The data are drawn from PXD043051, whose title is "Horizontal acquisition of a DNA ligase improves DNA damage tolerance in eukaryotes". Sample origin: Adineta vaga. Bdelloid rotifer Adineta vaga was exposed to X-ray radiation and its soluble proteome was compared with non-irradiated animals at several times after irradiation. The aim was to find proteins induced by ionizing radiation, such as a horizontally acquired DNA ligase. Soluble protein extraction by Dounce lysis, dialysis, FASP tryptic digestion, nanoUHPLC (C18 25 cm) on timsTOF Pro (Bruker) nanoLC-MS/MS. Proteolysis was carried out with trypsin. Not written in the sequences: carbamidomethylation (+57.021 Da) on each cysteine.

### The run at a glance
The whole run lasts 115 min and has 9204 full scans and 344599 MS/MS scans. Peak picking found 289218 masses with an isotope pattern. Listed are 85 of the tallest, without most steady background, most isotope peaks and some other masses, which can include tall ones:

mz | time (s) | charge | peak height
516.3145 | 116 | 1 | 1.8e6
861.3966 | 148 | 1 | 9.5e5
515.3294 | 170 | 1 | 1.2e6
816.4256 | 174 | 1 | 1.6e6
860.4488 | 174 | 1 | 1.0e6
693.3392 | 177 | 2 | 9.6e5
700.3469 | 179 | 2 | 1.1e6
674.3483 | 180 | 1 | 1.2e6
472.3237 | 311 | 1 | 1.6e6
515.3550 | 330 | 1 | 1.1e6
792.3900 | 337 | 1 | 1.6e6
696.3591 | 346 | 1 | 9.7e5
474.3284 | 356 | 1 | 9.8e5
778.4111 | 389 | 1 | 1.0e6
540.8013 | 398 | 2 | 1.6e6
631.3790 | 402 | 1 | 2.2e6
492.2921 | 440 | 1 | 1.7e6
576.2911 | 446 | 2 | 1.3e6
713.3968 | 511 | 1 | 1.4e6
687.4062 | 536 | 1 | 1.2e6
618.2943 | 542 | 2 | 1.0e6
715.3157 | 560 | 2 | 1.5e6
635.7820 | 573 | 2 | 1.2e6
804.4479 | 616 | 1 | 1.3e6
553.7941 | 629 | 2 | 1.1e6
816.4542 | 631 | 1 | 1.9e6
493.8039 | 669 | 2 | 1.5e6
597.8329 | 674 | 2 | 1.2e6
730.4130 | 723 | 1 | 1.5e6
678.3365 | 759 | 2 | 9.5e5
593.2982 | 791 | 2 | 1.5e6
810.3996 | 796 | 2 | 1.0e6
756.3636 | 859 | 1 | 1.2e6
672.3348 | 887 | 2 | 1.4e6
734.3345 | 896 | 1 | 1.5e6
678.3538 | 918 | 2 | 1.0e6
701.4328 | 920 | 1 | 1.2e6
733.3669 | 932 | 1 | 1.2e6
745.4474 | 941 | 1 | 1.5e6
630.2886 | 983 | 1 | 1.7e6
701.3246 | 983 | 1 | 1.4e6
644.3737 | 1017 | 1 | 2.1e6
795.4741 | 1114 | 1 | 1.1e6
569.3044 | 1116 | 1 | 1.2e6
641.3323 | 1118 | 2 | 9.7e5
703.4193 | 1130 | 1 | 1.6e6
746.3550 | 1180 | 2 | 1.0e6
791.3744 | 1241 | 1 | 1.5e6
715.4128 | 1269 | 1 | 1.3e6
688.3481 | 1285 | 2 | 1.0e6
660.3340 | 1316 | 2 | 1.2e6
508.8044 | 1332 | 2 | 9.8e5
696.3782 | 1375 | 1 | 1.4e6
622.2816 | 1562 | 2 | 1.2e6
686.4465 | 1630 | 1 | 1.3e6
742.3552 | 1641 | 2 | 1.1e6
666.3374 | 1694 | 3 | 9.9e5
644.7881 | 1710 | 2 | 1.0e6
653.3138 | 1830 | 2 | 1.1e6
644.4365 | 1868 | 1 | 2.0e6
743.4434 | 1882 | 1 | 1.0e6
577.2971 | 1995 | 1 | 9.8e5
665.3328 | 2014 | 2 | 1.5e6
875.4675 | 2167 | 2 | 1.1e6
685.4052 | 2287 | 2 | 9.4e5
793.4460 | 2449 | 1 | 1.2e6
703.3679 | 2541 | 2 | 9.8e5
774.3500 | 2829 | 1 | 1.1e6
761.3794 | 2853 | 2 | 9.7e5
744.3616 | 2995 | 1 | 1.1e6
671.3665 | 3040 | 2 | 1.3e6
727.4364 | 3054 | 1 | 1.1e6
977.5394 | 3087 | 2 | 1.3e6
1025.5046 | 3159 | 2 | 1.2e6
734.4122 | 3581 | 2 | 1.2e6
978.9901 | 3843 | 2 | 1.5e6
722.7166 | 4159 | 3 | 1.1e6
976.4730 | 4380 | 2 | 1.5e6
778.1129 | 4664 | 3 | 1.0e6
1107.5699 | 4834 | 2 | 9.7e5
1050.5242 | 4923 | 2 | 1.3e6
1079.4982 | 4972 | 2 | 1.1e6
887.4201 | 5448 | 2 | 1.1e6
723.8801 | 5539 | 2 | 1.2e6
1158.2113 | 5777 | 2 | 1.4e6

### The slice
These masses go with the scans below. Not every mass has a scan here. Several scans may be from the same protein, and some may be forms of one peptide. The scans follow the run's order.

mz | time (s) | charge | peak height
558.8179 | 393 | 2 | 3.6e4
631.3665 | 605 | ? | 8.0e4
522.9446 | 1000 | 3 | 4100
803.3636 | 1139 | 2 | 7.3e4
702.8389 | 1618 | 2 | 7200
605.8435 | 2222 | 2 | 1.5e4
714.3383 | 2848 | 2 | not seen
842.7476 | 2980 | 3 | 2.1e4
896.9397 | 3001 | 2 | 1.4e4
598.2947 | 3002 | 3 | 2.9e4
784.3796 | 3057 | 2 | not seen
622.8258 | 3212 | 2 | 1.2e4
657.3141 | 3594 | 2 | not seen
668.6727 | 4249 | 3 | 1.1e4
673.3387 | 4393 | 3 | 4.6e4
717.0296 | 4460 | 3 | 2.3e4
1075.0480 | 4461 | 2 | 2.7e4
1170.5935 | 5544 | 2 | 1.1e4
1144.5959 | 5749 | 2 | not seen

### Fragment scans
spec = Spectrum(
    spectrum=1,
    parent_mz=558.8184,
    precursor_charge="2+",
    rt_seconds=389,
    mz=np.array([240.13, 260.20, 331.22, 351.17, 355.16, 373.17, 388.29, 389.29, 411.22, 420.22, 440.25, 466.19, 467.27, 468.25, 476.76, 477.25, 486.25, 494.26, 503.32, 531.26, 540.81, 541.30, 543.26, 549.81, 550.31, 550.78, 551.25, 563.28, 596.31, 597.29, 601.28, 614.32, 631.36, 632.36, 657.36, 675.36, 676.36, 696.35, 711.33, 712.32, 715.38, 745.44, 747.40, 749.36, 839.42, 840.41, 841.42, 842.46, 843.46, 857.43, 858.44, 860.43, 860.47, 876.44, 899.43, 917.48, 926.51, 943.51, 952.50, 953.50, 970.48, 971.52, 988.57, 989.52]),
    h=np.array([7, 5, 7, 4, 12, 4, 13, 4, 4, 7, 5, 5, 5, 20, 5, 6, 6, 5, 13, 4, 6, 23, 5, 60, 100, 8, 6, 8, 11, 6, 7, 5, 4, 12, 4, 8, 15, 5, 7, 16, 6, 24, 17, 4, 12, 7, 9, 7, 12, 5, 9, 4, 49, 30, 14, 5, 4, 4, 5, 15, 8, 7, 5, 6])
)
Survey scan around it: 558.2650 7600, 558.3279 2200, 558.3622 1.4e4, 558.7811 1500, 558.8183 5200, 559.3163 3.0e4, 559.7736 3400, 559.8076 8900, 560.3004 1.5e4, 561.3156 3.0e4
Likeliest peptide: QKDLEDKLK
Probability: 75%
Close rivals: -
Ions assigned:
parent-NH3++ 550.31
parent-H2O++ 549.81
y7 860.47
y6 745.44
b4-NH3 468.25
b6-NH3 712.32
b8-NH3 953.50
y3 388.29
y4 503.32
b7-H2O 839.42
y5 632.36
b3-NH3 355.16
y7-NH3 843.46
b5-H2O 596.31
b2-NH3 240.13
b6-H2O 711.33
y7-H2O 842.46
b7-H2O++ 420.22
b7-NH3 840.41
b5-NH3 597.29
b8-NH3++ 477.25
b8-H2O++ 476.76
b5 614.32
b8-H2O 952.50
b4-H2O 467.27
b7 857.43
y2 260.20
y8 988.57
int EDK 373.17

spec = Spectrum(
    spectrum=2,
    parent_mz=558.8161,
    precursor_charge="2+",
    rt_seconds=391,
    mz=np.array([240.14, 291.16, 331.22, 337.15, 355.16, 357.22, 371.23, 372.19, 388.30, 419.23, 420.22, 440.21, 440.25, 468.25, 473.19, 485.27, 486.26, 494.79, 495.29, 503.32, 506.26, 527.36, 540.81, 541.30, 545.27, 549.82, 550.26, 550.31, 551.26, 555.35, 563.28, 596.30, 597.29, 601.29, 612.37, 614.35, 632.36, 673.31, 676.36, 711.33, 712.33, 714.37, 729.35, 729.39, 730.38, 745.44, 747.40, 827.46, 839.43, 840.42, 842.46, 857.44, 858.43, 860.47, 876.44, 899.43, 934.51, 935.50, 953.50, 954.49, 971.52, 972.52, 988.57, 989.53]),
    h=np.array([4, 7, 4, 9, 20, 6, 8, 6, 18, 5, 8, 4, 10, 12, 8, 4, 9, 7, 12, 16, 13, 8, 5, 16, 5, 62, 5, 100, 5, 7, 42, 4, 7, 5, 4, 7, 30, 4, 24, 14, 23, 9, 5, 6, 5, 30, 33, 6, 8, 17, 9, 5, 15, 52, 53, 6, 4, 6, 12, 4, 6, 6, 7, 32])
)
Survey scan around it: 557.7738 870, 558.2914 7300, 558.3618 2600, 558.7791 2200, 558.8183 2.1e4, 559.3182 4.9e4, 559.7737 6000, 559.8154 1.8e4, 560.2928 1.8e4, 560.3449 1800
Likeliest peptide: QKDLEDKLK
Probability: 75%
Close rivals: -
Ions assigned:
parent-NH3++ 550.31
parent-H2O++ 549.82
y7 860.47
y6 745.44
y5 632.36
b6-NH3 712.33
b3-NH3 355.16
y3 388.30
b7-NH3 840.42
y4 503.32
b6-H2O 711.33
b8-NH3 953.50
b4-NH3 468.25
y7-H2O 842.46
b7-H2O 839.43
int DLED 473.19
b7-H2O++ 420.22
y8 988.57
y5-H2O 614.35
y8++ 494.79
b5-NH3 597.29
b3 372.19
b7 857.44
b6 729.35
b5-H2O 596.30
b2-NH3 240.14
b4 485.27

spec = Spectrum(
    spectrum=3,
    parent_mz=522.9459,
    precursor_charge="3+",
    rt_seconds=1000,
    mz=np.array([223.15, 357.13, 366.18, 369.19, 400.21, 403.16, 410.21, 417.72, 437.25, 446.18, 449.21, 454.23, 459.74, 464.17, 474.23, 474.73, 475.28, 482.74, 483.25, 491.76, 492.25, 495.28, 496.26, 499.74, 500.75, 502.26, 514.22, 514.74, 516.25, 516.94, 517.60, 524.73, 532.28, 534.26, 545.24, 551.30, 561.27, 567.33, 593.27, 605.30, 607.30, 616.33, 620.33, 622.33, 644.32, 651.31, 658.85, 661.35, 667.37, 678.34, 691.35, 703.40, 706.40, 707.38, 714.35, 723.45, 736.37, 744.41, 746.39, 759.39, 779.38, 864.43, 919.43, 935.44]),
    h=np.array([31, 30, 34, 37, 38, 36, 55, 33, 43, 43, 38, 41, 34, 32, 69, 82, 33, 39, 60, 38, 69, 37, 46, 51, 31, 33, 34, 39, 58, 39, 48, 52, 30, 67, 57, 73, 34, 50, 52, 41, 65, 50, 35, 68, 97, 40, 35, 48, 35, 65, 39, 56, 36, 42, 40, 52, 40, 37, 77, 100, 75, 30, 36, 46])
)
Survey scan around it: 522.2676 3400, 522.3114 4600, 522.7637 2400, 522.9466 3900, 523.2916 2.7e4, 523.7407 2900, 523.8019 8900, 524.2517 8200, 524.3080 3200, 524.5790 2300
Likeliest peptide: unidentified

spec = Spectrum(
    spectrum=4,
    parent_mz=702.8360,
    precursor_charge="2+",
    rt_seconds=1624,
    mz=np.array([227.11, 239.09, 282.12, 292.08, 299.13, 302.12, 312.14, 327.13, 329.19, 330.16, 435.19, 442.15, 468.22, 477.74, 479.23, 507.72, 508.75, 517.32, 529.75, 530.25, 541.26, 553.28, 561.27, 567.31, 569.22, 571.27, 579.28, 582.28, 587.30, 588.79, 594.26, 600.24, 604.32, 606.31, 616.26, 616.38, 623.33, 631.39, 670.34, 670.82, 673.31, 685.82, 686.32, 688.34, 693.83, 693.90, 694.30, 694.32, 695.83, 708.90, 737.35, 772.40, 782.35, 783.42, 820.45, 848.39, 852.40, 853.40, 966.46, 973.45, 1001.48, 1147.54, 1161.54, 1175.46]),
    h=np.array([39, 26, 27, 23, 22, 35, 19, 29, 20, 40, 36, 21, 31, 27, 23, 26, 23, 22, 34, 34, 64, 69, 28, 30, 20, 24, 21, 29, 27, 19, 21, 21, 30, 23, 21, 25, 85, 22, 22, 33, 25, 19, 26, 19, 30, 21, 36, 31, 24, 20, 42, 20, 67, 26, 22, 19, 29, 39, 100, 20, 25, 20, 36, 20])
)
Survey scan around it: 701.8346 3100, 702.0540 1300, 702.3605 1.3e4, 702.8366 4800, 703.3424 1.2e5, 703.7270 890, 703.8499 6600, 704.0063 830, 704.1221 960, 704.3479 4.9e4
Likeliest peptide: SRPPDNDWYVR
Probability: 50%
Close rivals: -
Ions assigned:
y4 623.33
b5 553.28
b7 782.35
b2-NH3 227.11
y9 1161.54
parent-NH3++ 694.32
parent-H2O++ 693.83
int PDN 327.13
y6 852.40
y4-NH3 606.31

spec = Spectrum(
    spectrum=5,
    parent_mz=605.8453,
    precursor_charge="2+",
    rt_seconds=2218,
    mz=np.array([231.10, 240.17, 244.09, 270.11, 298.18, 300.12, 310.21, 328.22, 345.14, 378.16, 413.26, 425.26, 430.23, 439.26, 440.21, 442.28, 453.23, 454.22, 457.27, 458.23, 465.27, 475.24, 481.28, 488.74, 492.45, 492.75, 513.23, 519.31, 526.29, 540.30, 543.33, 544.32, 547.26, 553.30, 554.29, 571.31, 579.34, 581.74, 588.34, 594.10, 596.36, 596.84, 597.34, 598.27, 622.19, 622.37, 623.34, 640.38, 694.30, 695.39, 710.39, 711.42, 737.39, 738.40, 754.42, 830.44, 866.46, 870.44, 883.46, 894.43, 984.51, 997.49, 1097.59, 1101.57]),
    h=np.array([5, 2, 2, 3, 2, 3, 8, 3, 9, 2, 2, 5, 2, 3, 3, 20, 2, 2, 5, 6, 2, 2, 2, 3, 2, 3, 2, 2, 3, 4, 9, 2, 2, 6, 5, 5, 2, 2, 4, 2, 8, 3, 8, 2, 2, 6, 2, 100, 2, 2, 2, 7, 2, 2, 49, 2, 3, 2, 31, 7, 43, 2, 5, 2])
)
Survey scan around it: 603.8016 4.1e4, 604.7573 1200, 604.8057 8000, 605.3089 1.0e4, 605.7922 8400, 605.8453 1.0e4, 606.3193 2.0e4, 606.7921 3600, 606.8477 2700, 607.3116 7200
Likeliest peptide: LLTENPTPGIR
Probability: 99%
Close rivals: -
Ions assigned:
y6 640.38
y7 754.42
y9 984.51
y8 883.46
y4 442.28
y5 543.33
int TEN 345.14
parent-NH3++ 597.34
b3-H2O 310.21
y6-H2O 622.37
b5-H2O 553.30
b5 571.31
y4-NH3 425.26
b4 457.27
y10 1097.59
b5-NH3 554.29
int TE 231.10
y10-H2O++ 540.30
y9++ 492.75
b3 328.22
parent-H2O++ 596.84
y5-NH3 526.29
b4-H2O 439.26
b8 866.46
int EN 244.09
y7-NH3 737.39
y6-NH3 623.34

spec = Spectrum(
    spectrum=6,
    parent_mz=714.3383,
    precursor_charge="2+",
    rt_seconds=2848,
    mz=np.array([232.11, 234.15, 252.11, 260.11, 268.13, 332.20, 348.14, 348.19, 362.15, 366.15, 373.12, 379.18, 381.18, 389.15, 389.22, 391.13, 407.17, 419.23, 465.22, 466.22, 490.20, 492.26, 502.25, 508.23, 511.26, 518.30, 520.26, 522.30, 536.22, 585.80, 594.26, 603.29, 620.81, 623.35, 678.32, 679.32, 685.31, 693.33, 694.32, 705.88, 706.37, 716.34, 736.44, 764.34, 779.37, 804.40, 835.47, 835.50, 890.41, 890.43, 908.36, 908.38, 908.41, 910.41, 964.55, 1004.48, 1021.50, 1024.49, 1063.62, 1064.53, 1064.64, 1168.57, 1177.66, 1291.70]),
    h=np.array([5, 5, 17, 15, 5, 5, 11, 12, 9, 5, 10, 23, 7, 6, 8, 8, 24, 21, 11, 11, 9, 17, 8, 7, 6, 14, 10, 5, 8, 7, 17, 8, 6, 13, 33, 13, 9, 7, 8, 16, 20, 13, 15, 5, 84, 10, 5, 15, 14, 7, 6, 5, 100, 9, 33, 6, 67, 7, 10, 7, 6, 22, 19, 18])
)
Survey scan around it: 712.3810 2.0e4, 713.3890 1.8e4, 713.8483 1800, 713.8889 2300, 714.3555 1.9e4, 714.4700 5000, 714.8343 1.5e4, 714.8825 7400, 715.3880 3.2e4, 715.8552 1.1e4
Likeliest peptide: GMAFIETCVANSK
Probability: 99%
Close rivals: -
Ions assigned:
y8 908.41
y7 779.37
y9 1021.50
y6 678.32
b4 407.17
a4 379.18
y10 1168.57
y4 419.23
a5 492.26
b3 260.11
y8-H2O 890.41
y5 518.30
y3 348.19
int ETC-H2O 373.12
b5 520.26
int ETCV 490.20
int ETC 391.13
b5-H2O 502.25
y9++ 511.26
y9-NH3 1004.48
int AFI 332.20
y2 234.15
a3 232.11

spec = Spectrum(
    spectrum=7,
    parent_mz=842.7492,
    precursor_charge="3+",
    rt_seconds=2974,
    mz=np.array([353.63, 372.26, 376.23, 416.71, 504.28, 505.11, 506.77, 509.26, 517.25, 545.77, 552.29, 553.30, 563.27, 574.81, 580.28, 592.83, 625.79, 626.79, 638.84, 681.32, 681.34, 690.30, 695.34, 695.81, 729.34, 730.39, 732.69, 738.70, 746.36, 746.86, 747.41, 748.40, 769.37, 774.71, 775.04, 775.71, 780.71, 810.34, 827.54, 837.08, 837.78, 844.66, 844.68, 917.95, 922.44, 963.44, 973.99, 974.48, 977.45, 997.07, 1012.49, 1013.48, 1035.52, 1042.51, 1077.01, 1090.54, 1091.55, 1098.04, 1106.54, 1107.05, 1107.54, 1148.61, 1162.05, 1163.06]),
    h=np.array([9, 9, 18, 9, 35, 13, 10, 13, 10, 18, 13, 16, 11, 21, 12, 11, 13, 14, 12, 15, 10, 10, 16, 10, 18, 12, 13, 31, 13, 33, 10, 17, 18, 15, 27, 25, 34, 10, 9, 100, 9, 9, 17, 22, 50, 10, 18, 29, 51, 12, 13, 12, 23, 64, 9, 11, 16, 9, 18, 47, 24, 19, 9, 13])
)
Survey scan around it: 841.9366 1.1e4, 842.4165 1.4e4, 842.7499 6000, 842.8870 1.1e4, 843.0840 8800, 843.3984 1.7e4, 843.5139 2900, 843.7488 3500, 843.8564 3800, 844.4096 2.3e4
Likeliest peptide: none found

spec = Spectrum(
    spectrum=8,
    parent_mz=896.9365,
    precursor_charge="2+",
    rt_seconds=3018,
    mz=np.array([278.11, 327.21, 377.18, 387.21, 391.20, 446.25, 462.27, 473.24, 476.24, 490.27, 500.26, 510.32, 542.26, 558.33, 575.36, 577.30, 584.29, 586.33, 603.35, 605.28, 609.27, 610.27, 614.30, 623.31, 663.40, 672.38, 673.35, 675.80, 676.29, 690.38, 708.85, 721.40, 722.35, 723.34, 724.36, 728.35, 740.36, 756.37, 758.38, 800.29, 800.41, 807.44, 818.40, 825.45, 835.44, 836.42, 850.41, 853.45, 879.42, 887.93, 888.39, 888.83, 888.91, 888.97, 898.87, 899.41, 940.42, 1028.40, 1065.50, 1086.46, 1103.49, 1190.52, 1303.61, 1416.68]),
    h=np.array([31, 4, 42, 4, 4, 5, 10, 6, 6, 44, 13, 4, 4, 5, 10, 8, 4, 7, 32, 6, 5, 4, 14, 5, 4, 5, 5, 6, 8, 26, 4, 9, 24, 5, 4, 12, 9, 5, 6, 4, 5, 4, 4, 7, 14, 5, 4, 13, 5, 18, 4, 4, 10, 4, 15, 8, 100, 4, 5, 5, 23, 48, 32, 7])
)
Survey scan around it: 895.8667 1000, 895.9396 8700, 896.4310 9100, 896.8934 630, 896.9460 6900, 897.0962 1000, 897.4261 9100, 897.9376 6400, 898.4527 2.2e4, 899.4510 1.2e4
Likeliest peptide: YNVLLSYPDNNNPNR
Probability: 98%
Close rivals: -
Ions assigned:
y8 940.42
y10 1190.52
b4 490.27
b3 377.18
y11 1303.61
b5 603.35
b2 278.11
b6 690.38
y9 1103.49
parent-H2O++ 887.93
y5 614.30
b7-H2O 835.44
b7 853.45
y4 500.26
y6 728.35
a4 462.27
a5 575.36
y12 1416.68
a7 825.45
b5-NH3 586.33
b4-NH3 473.24
y13++ 758.38
b6-NH3 673.35
b6-H2O 672.38
b7-NH3 836.42
y9-NH3 1086.46
y12++ 708.85

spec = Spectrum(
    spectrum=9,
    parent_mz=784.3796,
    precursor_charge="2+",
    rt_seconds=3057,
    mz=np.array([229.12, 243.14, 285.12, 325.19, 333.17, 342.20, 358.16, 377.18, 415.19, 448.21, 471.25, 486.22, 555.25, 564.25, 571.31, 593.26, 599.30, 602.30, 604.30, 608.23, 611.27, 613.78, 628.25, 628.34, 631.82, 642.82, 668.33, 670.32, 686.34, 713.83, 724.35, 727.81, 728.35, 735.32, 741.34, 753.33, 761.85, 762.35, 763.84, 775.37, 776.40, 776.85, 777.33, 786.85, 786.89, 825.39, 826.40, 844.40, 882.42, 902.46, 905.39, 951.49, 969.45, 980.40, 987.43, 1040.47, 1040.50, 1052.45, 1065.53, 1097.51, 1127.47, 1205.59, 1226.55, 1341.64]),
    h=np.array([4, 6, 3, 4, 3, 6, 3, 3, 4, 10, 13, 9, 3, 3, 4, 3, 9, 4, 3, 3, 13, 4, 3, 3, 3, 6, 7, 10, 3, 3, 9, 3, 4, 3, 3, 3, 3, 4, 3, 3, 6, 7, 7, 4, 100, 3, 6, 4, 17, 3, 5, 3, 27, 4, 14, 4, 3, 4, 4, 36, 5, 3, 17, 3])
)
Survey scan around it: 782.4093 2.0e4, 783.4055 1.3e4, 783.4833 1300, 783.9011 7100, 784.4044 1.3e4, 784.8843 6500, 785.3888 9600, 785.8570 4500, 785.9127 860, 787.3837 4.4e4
Likeliest peptide: IDIEGASGTLYDGEK
Probability: 99%
Close rivals: -
Ions assigned:
y11 1097.51
y9 969.45
y8 882.42
y12 1226.55
y5 611.27
b4 471.25
y13++ 670.32
y4 448.21
b6 599.30
y6 724.35
b7-H2O 668.33
b3 342.20
b9-H2O 826.40
b2 229.12
y12++ 613.78
int DIEG 415.19
a6 571.31
b9 844.40
y10 1040.50
y5-H2O 593.26
b7 686.34
int DIE 358.16
parent-H2O++ 775.37
y7 825.39
y3 333.17

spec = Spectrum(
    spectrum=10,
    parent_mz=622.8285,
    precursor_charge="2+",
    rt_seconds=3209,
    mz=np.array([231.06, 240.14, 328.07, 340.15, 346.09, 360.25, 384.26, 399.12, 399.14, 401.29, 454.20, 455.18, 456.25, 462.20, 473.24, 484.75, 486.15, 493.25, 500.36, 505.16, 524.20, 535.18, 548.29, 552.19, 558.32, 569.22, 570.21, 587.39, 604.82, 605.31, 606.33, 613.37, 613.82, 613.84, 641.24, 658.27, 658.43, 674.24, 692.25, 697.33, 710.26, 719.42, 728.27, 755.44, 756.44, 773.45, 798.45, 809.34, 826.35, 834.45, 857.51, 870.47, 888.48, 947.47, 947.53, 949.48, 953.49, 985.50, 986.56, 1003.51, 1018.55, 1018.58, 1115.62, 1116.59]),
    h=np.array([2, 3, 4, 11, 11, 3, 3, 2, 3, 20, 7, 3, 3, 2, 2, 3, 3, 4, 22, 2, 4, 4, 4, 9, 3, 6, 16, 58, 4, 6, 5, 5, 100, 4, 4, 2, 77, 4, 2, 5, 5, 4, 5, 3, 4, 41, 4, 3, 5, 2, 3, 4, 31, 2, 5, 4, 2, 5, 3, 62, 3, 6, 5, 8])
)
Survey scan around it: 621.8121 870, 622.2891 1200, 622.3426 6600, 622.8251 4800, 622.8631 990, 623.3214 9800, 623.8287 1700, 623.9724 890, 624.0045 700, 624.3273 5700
Likeliest peptide: QLDDDASVLLR
Probability: 99%
Close rivals: -
Ions assigned:
parent-H2O++ 613.82
y6 658.43
y9 1003.51
y5 587.39
y7 773.45
y8 888.48
y4 500.36
y3 401.29
b5-NH3 570.21
b3-NH3 340.15
int DDD 346.09
y10 1116.59
b4-H2O 454.20
b5-H2O 569.22
b8-H2O 826.35
y9-H2O 985.50
b7-NH3 728.27
b6-NH3 641.24
y9-H2O++ 493.25
y8-H2O 870.47
b4-NH3 455.18
y7-H2O 755.44
y3-NH3 384.26
b6 658.27
int DD 231.06

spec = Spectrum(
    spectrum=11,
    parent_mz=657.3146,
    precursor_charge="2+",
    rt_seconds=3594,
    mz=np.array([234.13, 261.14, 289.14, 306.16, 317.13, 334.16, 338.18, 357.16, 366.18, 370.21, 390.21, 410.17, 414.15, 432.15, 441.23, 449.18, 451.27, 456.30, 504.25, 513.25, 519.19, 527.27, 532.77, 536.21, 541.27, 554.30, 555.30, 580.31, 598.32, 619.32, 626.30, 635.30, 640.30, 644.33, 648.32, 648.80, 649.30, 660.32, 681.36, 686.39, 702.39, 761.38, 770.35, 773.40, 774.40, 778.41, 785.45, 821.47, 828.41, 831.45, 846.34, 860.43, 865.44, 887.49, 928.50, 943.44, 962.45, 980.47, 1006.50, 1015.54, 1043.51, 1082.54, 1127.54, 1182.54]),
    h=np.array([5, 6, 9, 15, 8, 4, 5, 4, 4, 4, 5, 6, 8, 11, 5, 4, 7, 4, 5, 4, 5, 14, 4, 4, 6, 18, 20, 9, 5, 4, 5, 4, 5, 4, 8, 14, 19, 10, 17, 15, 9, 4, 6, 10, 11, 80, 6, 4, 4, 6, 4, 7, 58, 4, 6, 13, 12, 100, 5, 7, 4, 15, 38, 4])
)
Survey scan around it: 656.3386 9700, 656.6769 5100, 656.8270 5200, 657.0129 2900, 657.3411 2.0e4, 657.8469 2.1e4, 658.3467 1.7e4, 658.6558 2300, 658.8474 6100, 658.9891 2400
Likeliest peptide: WFDSPTEIYR
Probability: 99%
Close rivals: -
Ions assigned:
y8 980.47
y6 778.41
y7 865.44
y9 1127.54
parent-NH3++ isotope 649.30
y5 681.36
a2 306.16
parent-NH3++ 648.80
y8-H2O 962.45
y4 580.31
y3 451.27
y2 338.18
int PTEI 441.23
b3 449.18
b2 334.16
b4 536.21
y6-NH3 761.38

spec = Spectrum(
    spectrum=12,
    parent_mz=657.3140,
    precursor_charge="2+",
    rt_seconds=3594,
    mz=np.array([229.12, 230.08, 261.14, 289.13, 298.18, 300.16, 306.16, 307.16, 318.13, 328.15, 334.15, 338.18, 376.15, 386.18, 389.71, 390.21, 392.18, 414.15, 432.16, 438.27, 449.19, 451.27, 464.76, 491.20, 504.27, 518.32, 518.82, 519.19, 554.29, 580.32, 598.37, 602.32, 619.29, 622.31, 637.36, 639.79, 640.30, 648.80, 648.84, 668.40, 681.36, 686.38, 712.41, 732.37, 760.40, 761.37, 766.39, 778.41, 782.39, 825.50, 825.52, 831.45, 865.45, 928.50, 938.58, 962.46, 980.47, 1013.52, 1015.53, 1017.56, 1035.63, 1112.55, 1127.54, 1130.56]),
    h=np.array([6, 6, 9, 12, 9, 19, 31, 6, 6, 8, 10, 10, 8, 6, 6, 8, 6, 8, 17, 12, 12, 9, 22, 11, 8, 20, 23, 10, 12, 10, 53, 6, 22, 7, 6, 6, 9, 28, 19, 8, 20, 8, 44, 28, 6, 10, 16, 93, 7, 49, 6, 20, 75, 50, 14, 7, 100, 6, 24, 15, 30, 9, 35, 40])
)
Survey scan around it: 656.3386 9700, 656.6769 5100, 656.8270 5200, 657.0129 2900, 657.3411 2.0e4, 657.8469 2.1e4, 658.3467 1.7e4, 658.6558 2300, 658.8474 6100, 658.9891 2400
Same precursor as scan 11 and at about the same time. Recurring here: scan 11's y2, y3, y4, y5, y6, y7, y8 and y9.
Likeliest peptide: WFDSPTEIYR
Probability: 99%
Close rivals: -
Ions assigned:
y8 980.47
y6 778.41
y7 865.45
y9 1127.54
a2 306.16
parent-NH3++ 648.80
y5 681.36
b3 449.19
b2 334.15
y4 580.32
y6-NH3 761.37
y2 338.18
y3 451.27
y8-H2O 962.46
y6++ 389.71
y6-H2O 760.40
Looks chimeric with: YDPILNPVLNR/2 at m/z 657.37, with b3 376.15, y5 598.37, b5 602.32, y6 712.41, y7 825.50, y8 938.58, y9 1035.63

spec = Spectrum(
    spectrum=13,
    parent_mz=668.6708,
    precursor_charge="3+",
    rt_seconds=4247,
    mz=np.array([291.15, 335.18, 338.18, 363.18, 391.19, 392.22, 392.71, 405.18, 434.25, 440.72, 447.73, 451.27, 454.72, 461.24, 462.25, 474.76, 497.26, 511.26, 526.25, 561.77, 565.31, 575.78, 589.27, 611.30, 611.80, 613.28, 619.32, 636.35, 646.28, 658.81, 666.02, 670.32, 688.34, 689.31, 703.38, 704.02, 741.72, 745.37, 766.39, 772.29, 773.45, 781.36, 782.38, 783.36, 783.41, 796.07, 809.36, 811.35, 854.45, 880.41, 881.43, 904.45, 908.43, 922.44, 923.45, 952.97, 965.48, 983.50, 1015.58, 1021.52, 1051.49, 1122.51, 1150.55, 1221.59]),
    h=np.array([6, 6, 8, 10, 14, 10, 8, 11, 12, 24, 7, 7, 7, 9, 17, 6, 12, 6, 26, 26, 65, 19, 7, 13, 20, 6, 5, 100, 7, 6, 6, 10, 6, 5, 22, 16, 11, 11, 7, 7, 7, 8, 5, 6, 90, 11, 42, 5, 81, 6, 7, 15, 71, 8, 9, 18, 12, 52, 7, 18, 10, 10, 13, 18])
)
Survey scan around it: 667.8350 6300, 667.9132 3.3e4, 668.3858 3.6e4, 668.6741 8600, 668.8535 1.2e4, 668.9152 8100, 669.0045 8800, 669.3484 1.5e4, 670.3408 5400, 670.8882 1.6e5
Likeliest peptide: VPAGHPEGYIEAFANIYR
Probability: 99%
Close rivals: -
Ions assigned:
y5 636.35
y6 783.41
y7 854.45
b9 908.43
y4 565.31
y8 983.50
b12++ isotope 611.80
b11++ 575.78
y17++ 952.97
b10 1021.52
b12 1221.59
b5 462.25
y16++ 904.45
b11 1150.55
b12++ 611.30
a5 434.25
y8-H2O 965.48
b8 745.37
int PAGH 363.18
y6++ 392.22
b7-H2O 670.32
y2 338.18
y3 451.27
b9++ 454.72
y6-NH3 766.39
int PAGHPE 589.27
b7 688.34
b10++ 511.26
int PEGYIE 689.31
y5-NH3 619.32

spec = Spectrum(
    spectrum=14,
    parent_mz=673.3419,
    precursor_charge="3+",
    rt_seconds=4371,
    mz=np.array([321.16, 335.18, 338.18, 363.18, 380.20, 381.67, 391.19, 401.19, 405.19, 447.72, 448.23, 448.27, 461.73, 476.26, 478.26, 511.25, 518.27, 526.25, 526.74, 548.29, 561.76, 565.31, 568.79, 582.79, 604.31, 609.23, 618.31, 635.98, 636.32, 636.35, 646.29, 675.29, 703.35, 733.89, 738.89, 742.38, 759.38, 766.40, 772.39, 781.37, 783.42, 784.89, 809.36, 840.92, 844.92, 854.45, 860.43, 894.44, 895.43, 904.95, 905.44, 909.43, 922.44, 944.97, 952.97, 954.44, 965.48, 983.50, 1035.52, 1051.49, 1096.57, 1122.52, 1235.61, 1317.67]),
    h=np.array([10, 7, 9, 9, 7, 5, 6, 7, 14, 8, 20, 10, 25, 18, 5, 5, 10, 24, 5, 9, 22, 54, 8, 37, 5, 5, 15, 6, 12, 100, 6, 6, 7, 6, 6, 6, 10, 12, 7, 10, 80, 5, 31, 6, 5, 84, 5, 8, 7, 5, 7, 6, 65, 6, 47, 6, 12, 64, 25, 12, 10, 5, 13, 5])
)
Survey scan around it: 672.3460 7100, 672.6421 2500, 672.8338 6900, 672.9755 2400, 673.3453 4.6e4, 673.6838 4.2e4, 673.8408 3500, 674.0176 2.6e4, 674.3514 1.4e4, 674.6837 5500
Likeliest peptide: no confident match

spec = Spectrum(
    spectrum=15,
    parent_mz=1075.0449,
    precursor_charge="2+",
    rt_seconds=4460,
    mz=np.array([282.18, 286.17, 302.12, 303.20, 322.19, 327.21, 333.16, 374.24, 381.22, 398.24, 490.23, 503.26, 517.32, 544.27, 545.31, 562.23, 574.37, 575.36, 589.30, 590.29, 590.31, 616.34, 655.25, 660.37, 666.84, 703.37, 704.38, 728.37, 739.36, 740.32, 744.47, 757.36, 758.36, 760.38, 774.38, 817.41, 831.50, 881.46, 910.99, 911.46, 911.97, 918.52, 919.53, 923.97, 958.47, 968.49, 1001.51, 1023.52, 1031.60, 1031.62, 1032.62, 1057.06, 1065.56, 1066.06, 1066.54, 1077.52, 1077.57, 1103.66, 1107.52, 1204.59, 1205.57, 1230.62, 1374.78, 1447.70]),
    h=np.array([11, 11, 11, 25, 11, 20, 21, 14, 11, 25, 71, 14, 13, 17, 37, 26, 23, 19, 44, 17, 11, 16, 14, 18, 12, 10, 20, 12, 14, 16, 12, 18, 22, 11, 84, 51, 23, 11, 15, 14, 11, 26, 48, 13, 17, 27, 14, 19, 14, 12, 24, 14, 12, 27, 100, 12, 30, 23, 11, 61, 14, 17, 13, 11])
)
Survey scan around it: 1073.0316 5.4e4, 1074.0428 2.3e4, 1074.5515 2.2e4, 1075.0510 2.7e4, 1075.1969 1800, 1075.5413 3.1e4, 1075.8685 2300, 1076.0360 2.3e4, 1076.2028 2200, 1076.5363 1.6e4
Likeliest peptide: AGFDVVLDKPMCLSLQEAR
Probability: 99%
Close rivals: -
Ions assigned:
parent-NH3++ 1066.54
b5 490.23
y10 1204.59
b8 817.41
b6 589.30
b14-H2O++ 758.36
y8-H2O 958.47
y5 616.34
y4 503.26
y11++ 666.84
y9 1107.52
y12 1447.70
y6 703.37

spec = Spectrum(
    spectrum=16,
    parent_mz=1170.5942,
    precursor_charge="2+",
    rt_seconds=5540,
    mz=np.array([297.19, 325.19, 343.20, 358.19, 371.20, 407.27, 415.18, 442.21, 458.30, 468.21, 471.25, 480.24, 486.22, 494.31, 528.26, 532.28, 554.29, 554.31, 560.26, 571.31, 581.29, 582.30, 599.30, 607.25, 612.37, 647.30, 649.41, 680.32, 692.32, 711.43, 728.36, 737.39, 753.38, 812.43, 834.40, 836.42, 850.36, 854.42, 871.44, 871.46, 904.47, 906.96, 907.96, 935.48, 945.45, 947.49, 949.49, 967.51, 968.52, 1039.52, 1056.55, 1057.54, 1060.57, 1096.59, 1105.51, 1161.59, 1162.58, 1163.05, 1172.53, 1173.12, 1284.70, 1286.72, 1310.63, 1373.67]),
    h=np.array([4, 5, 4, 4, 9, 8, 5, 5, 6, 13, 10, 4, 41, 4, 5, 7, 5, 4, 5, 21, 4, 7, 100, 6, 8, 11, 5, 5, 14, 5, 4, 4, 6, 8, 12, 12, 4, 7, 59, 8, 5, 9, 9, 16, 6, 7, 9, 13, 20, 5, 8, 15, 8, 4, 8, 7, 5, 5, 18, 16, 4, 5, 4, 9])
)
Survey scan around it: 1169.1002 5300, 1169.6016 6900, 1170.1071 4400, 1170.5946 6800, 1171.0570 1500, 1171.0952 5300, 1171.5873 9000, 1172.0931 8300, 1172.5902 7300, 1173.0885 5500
Likeliest peptide: IDIEGAPGTLYDGENFQLLFK
Probability: 90%
Close rivals: -
Ions assigned:
b6 599.30
y15++ 871.44
a6 571.31
y17++ 935.48
b10 967.51
b9-H2O 836.42
int PGTLYD 647.30
b4 471.25
y11 1373.67
b10-H2O 949.49
y16++ 906.96
y19++ 1056.55
y3 407.27
parent-H2O++ 1161.59
b9 854.42
b8 753.38
b5 528.26
b6-H2O 581.29

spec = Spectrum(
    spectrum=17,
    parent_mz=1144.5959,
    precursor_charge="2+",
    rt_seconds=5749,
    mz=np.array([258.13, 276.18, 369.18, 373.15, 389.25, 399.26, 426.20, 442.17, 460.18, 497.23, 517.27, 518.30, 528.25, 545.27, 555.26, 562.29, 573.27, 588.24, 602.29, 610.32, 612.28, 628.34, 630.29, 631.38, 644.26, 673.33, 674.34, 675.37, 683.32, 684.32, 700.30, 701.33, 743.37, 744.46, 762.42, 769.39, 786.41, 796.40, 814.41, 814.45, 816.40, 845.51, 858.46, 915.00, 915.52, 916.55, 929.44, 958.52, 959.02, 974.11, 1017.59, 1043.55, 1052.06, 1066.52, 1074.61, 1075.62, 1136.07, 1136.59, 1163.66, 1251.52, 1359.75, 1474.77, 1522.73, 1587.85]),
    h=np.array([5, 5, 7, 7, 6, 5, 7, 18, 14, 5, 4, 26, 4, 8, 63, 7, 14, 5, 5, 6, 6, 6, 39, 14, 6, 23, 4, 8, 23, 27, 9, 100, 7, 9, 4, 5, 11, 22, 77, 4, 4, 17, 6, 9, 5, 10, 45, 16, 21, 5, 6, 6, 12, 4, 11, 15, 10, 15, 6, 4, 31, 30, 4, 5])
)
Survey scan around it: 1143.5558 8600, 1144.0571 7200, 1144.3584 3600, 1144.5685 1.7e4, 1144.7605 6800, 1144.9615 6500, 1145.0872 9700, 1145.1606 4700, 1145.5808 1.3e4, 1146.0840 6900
Likeliest peptide: DAWSLGALDPTSGTATLLEITR
Probability: 99%
Close rivals: -
Ions assigned:
b7 701.33
b8 814.41
b5-H2O 555.26
b9 929.44
b6 630.29
y13 1359.75
y14 1474.77
y4 518.30
a7 673.33
b7-H2O 683.32
b8-H2O 796.40
y19++ isotope 959.02
b4-H2O 442.17
y7 845.51
y19++ 958.52
y10 isotope 1075.62
b4 460.18
y5 631.38
b5 573.27
y10 1074.61
a8 786.41
parent-NH3++ 1136.07
y8 916.55
y18++ 915.00
y6 744.46
a5 545.27
b3 373.15
b6-H2O 612.28
y9 1017.59
y3 389.25
y17++ 858.46
int AW 258.13
y15 1587.85
int ATLL 399.26

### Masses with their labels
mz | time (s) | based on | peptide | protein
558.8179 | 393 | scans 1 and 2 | QKDLEDKLK (uncertain) | -
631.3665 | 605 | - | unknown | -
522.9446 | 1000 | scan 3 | unknown | -
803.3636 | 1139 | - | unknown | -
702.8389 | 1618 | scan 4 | SRPPDNDWYVR (uncertain) | S-formylglutathione hydrolase (A0A814VA27), if the peptide is right
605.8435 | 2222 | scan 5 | LLTENPTPGIR | S-formylglutathione hydrolase (A0A814VA27)
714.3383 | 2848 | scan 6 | GMAFIETCVANSK | Oxidoreductase (A0A813NIM8)
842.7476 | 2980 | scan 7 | unknown | -
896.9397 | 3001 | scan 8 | YNVLLSYPDNNNPNR | Uncharacterized protein (A0A813VZT7)
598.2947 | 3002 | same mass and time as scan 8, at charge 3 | YNVLLSYPDNNNPNR | Uncharacterized protein (A0A813VZT7)
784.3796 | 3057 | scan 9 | IDIEGASGTLYDGEK | S-formylglutathione hydrolase (A0A814VA27)
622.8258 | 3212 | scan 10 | QLDDDASVLLR | Oxidoreductase (A0A813NIM8)
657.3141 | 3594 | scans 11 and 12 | WFDSPTEIYR | Oxidoreductase (A0A813NIM8)
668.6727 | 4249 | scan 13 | VPAGHPEGYIEAFANIYR | Oxidoreductase (A0A813NIM8)
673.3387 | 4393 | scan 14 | unknown | -
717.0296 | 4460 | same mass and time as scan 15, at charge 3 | AGFDVVLDKPMCLSLQEAR | Oxidoreductase (A0A813NIM8)
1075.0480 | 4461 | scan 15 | AGFDVVLDKPMCLSLQEAR | Oxidoreductase (A0A813NIM8)
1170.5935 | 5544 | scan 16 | IDIEGAPGTLYDGENFQLLFK | a variant or close relative of S-formylglutathione hydrolase (A0A814VA27)
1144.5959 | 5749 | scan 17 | DAWSLGALDPTSGTATLLEITR | Uncharacterized protein (A0A813VZT7)

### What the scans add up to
- Scans 5, 9 and 16: 3 peptides of S-formylglutathione hydrolase (EDS130_LOCUS27655, A0A814VA27, Adineta ricciae) or of its close relatives. Scan 4 may belong here too.
- Scans 6, 10, 11, 12, 13 and 15: 5 peptides of Oxidoreductase (EDS130_LOCUS1690, A0A813NIM8, Adineta ricciae). These scans cover residues 67-85, 196-206, 253-262, 278-295 and 327-339 of its 350 residues.
- Scans 8 and 17: 2 peptides of Uncharacterized protein (EDS130_LOCUS7284, A0A813VZT7, Adineta ricciae). These scans cover residues 106-120 and 386-407 of its 747 residues.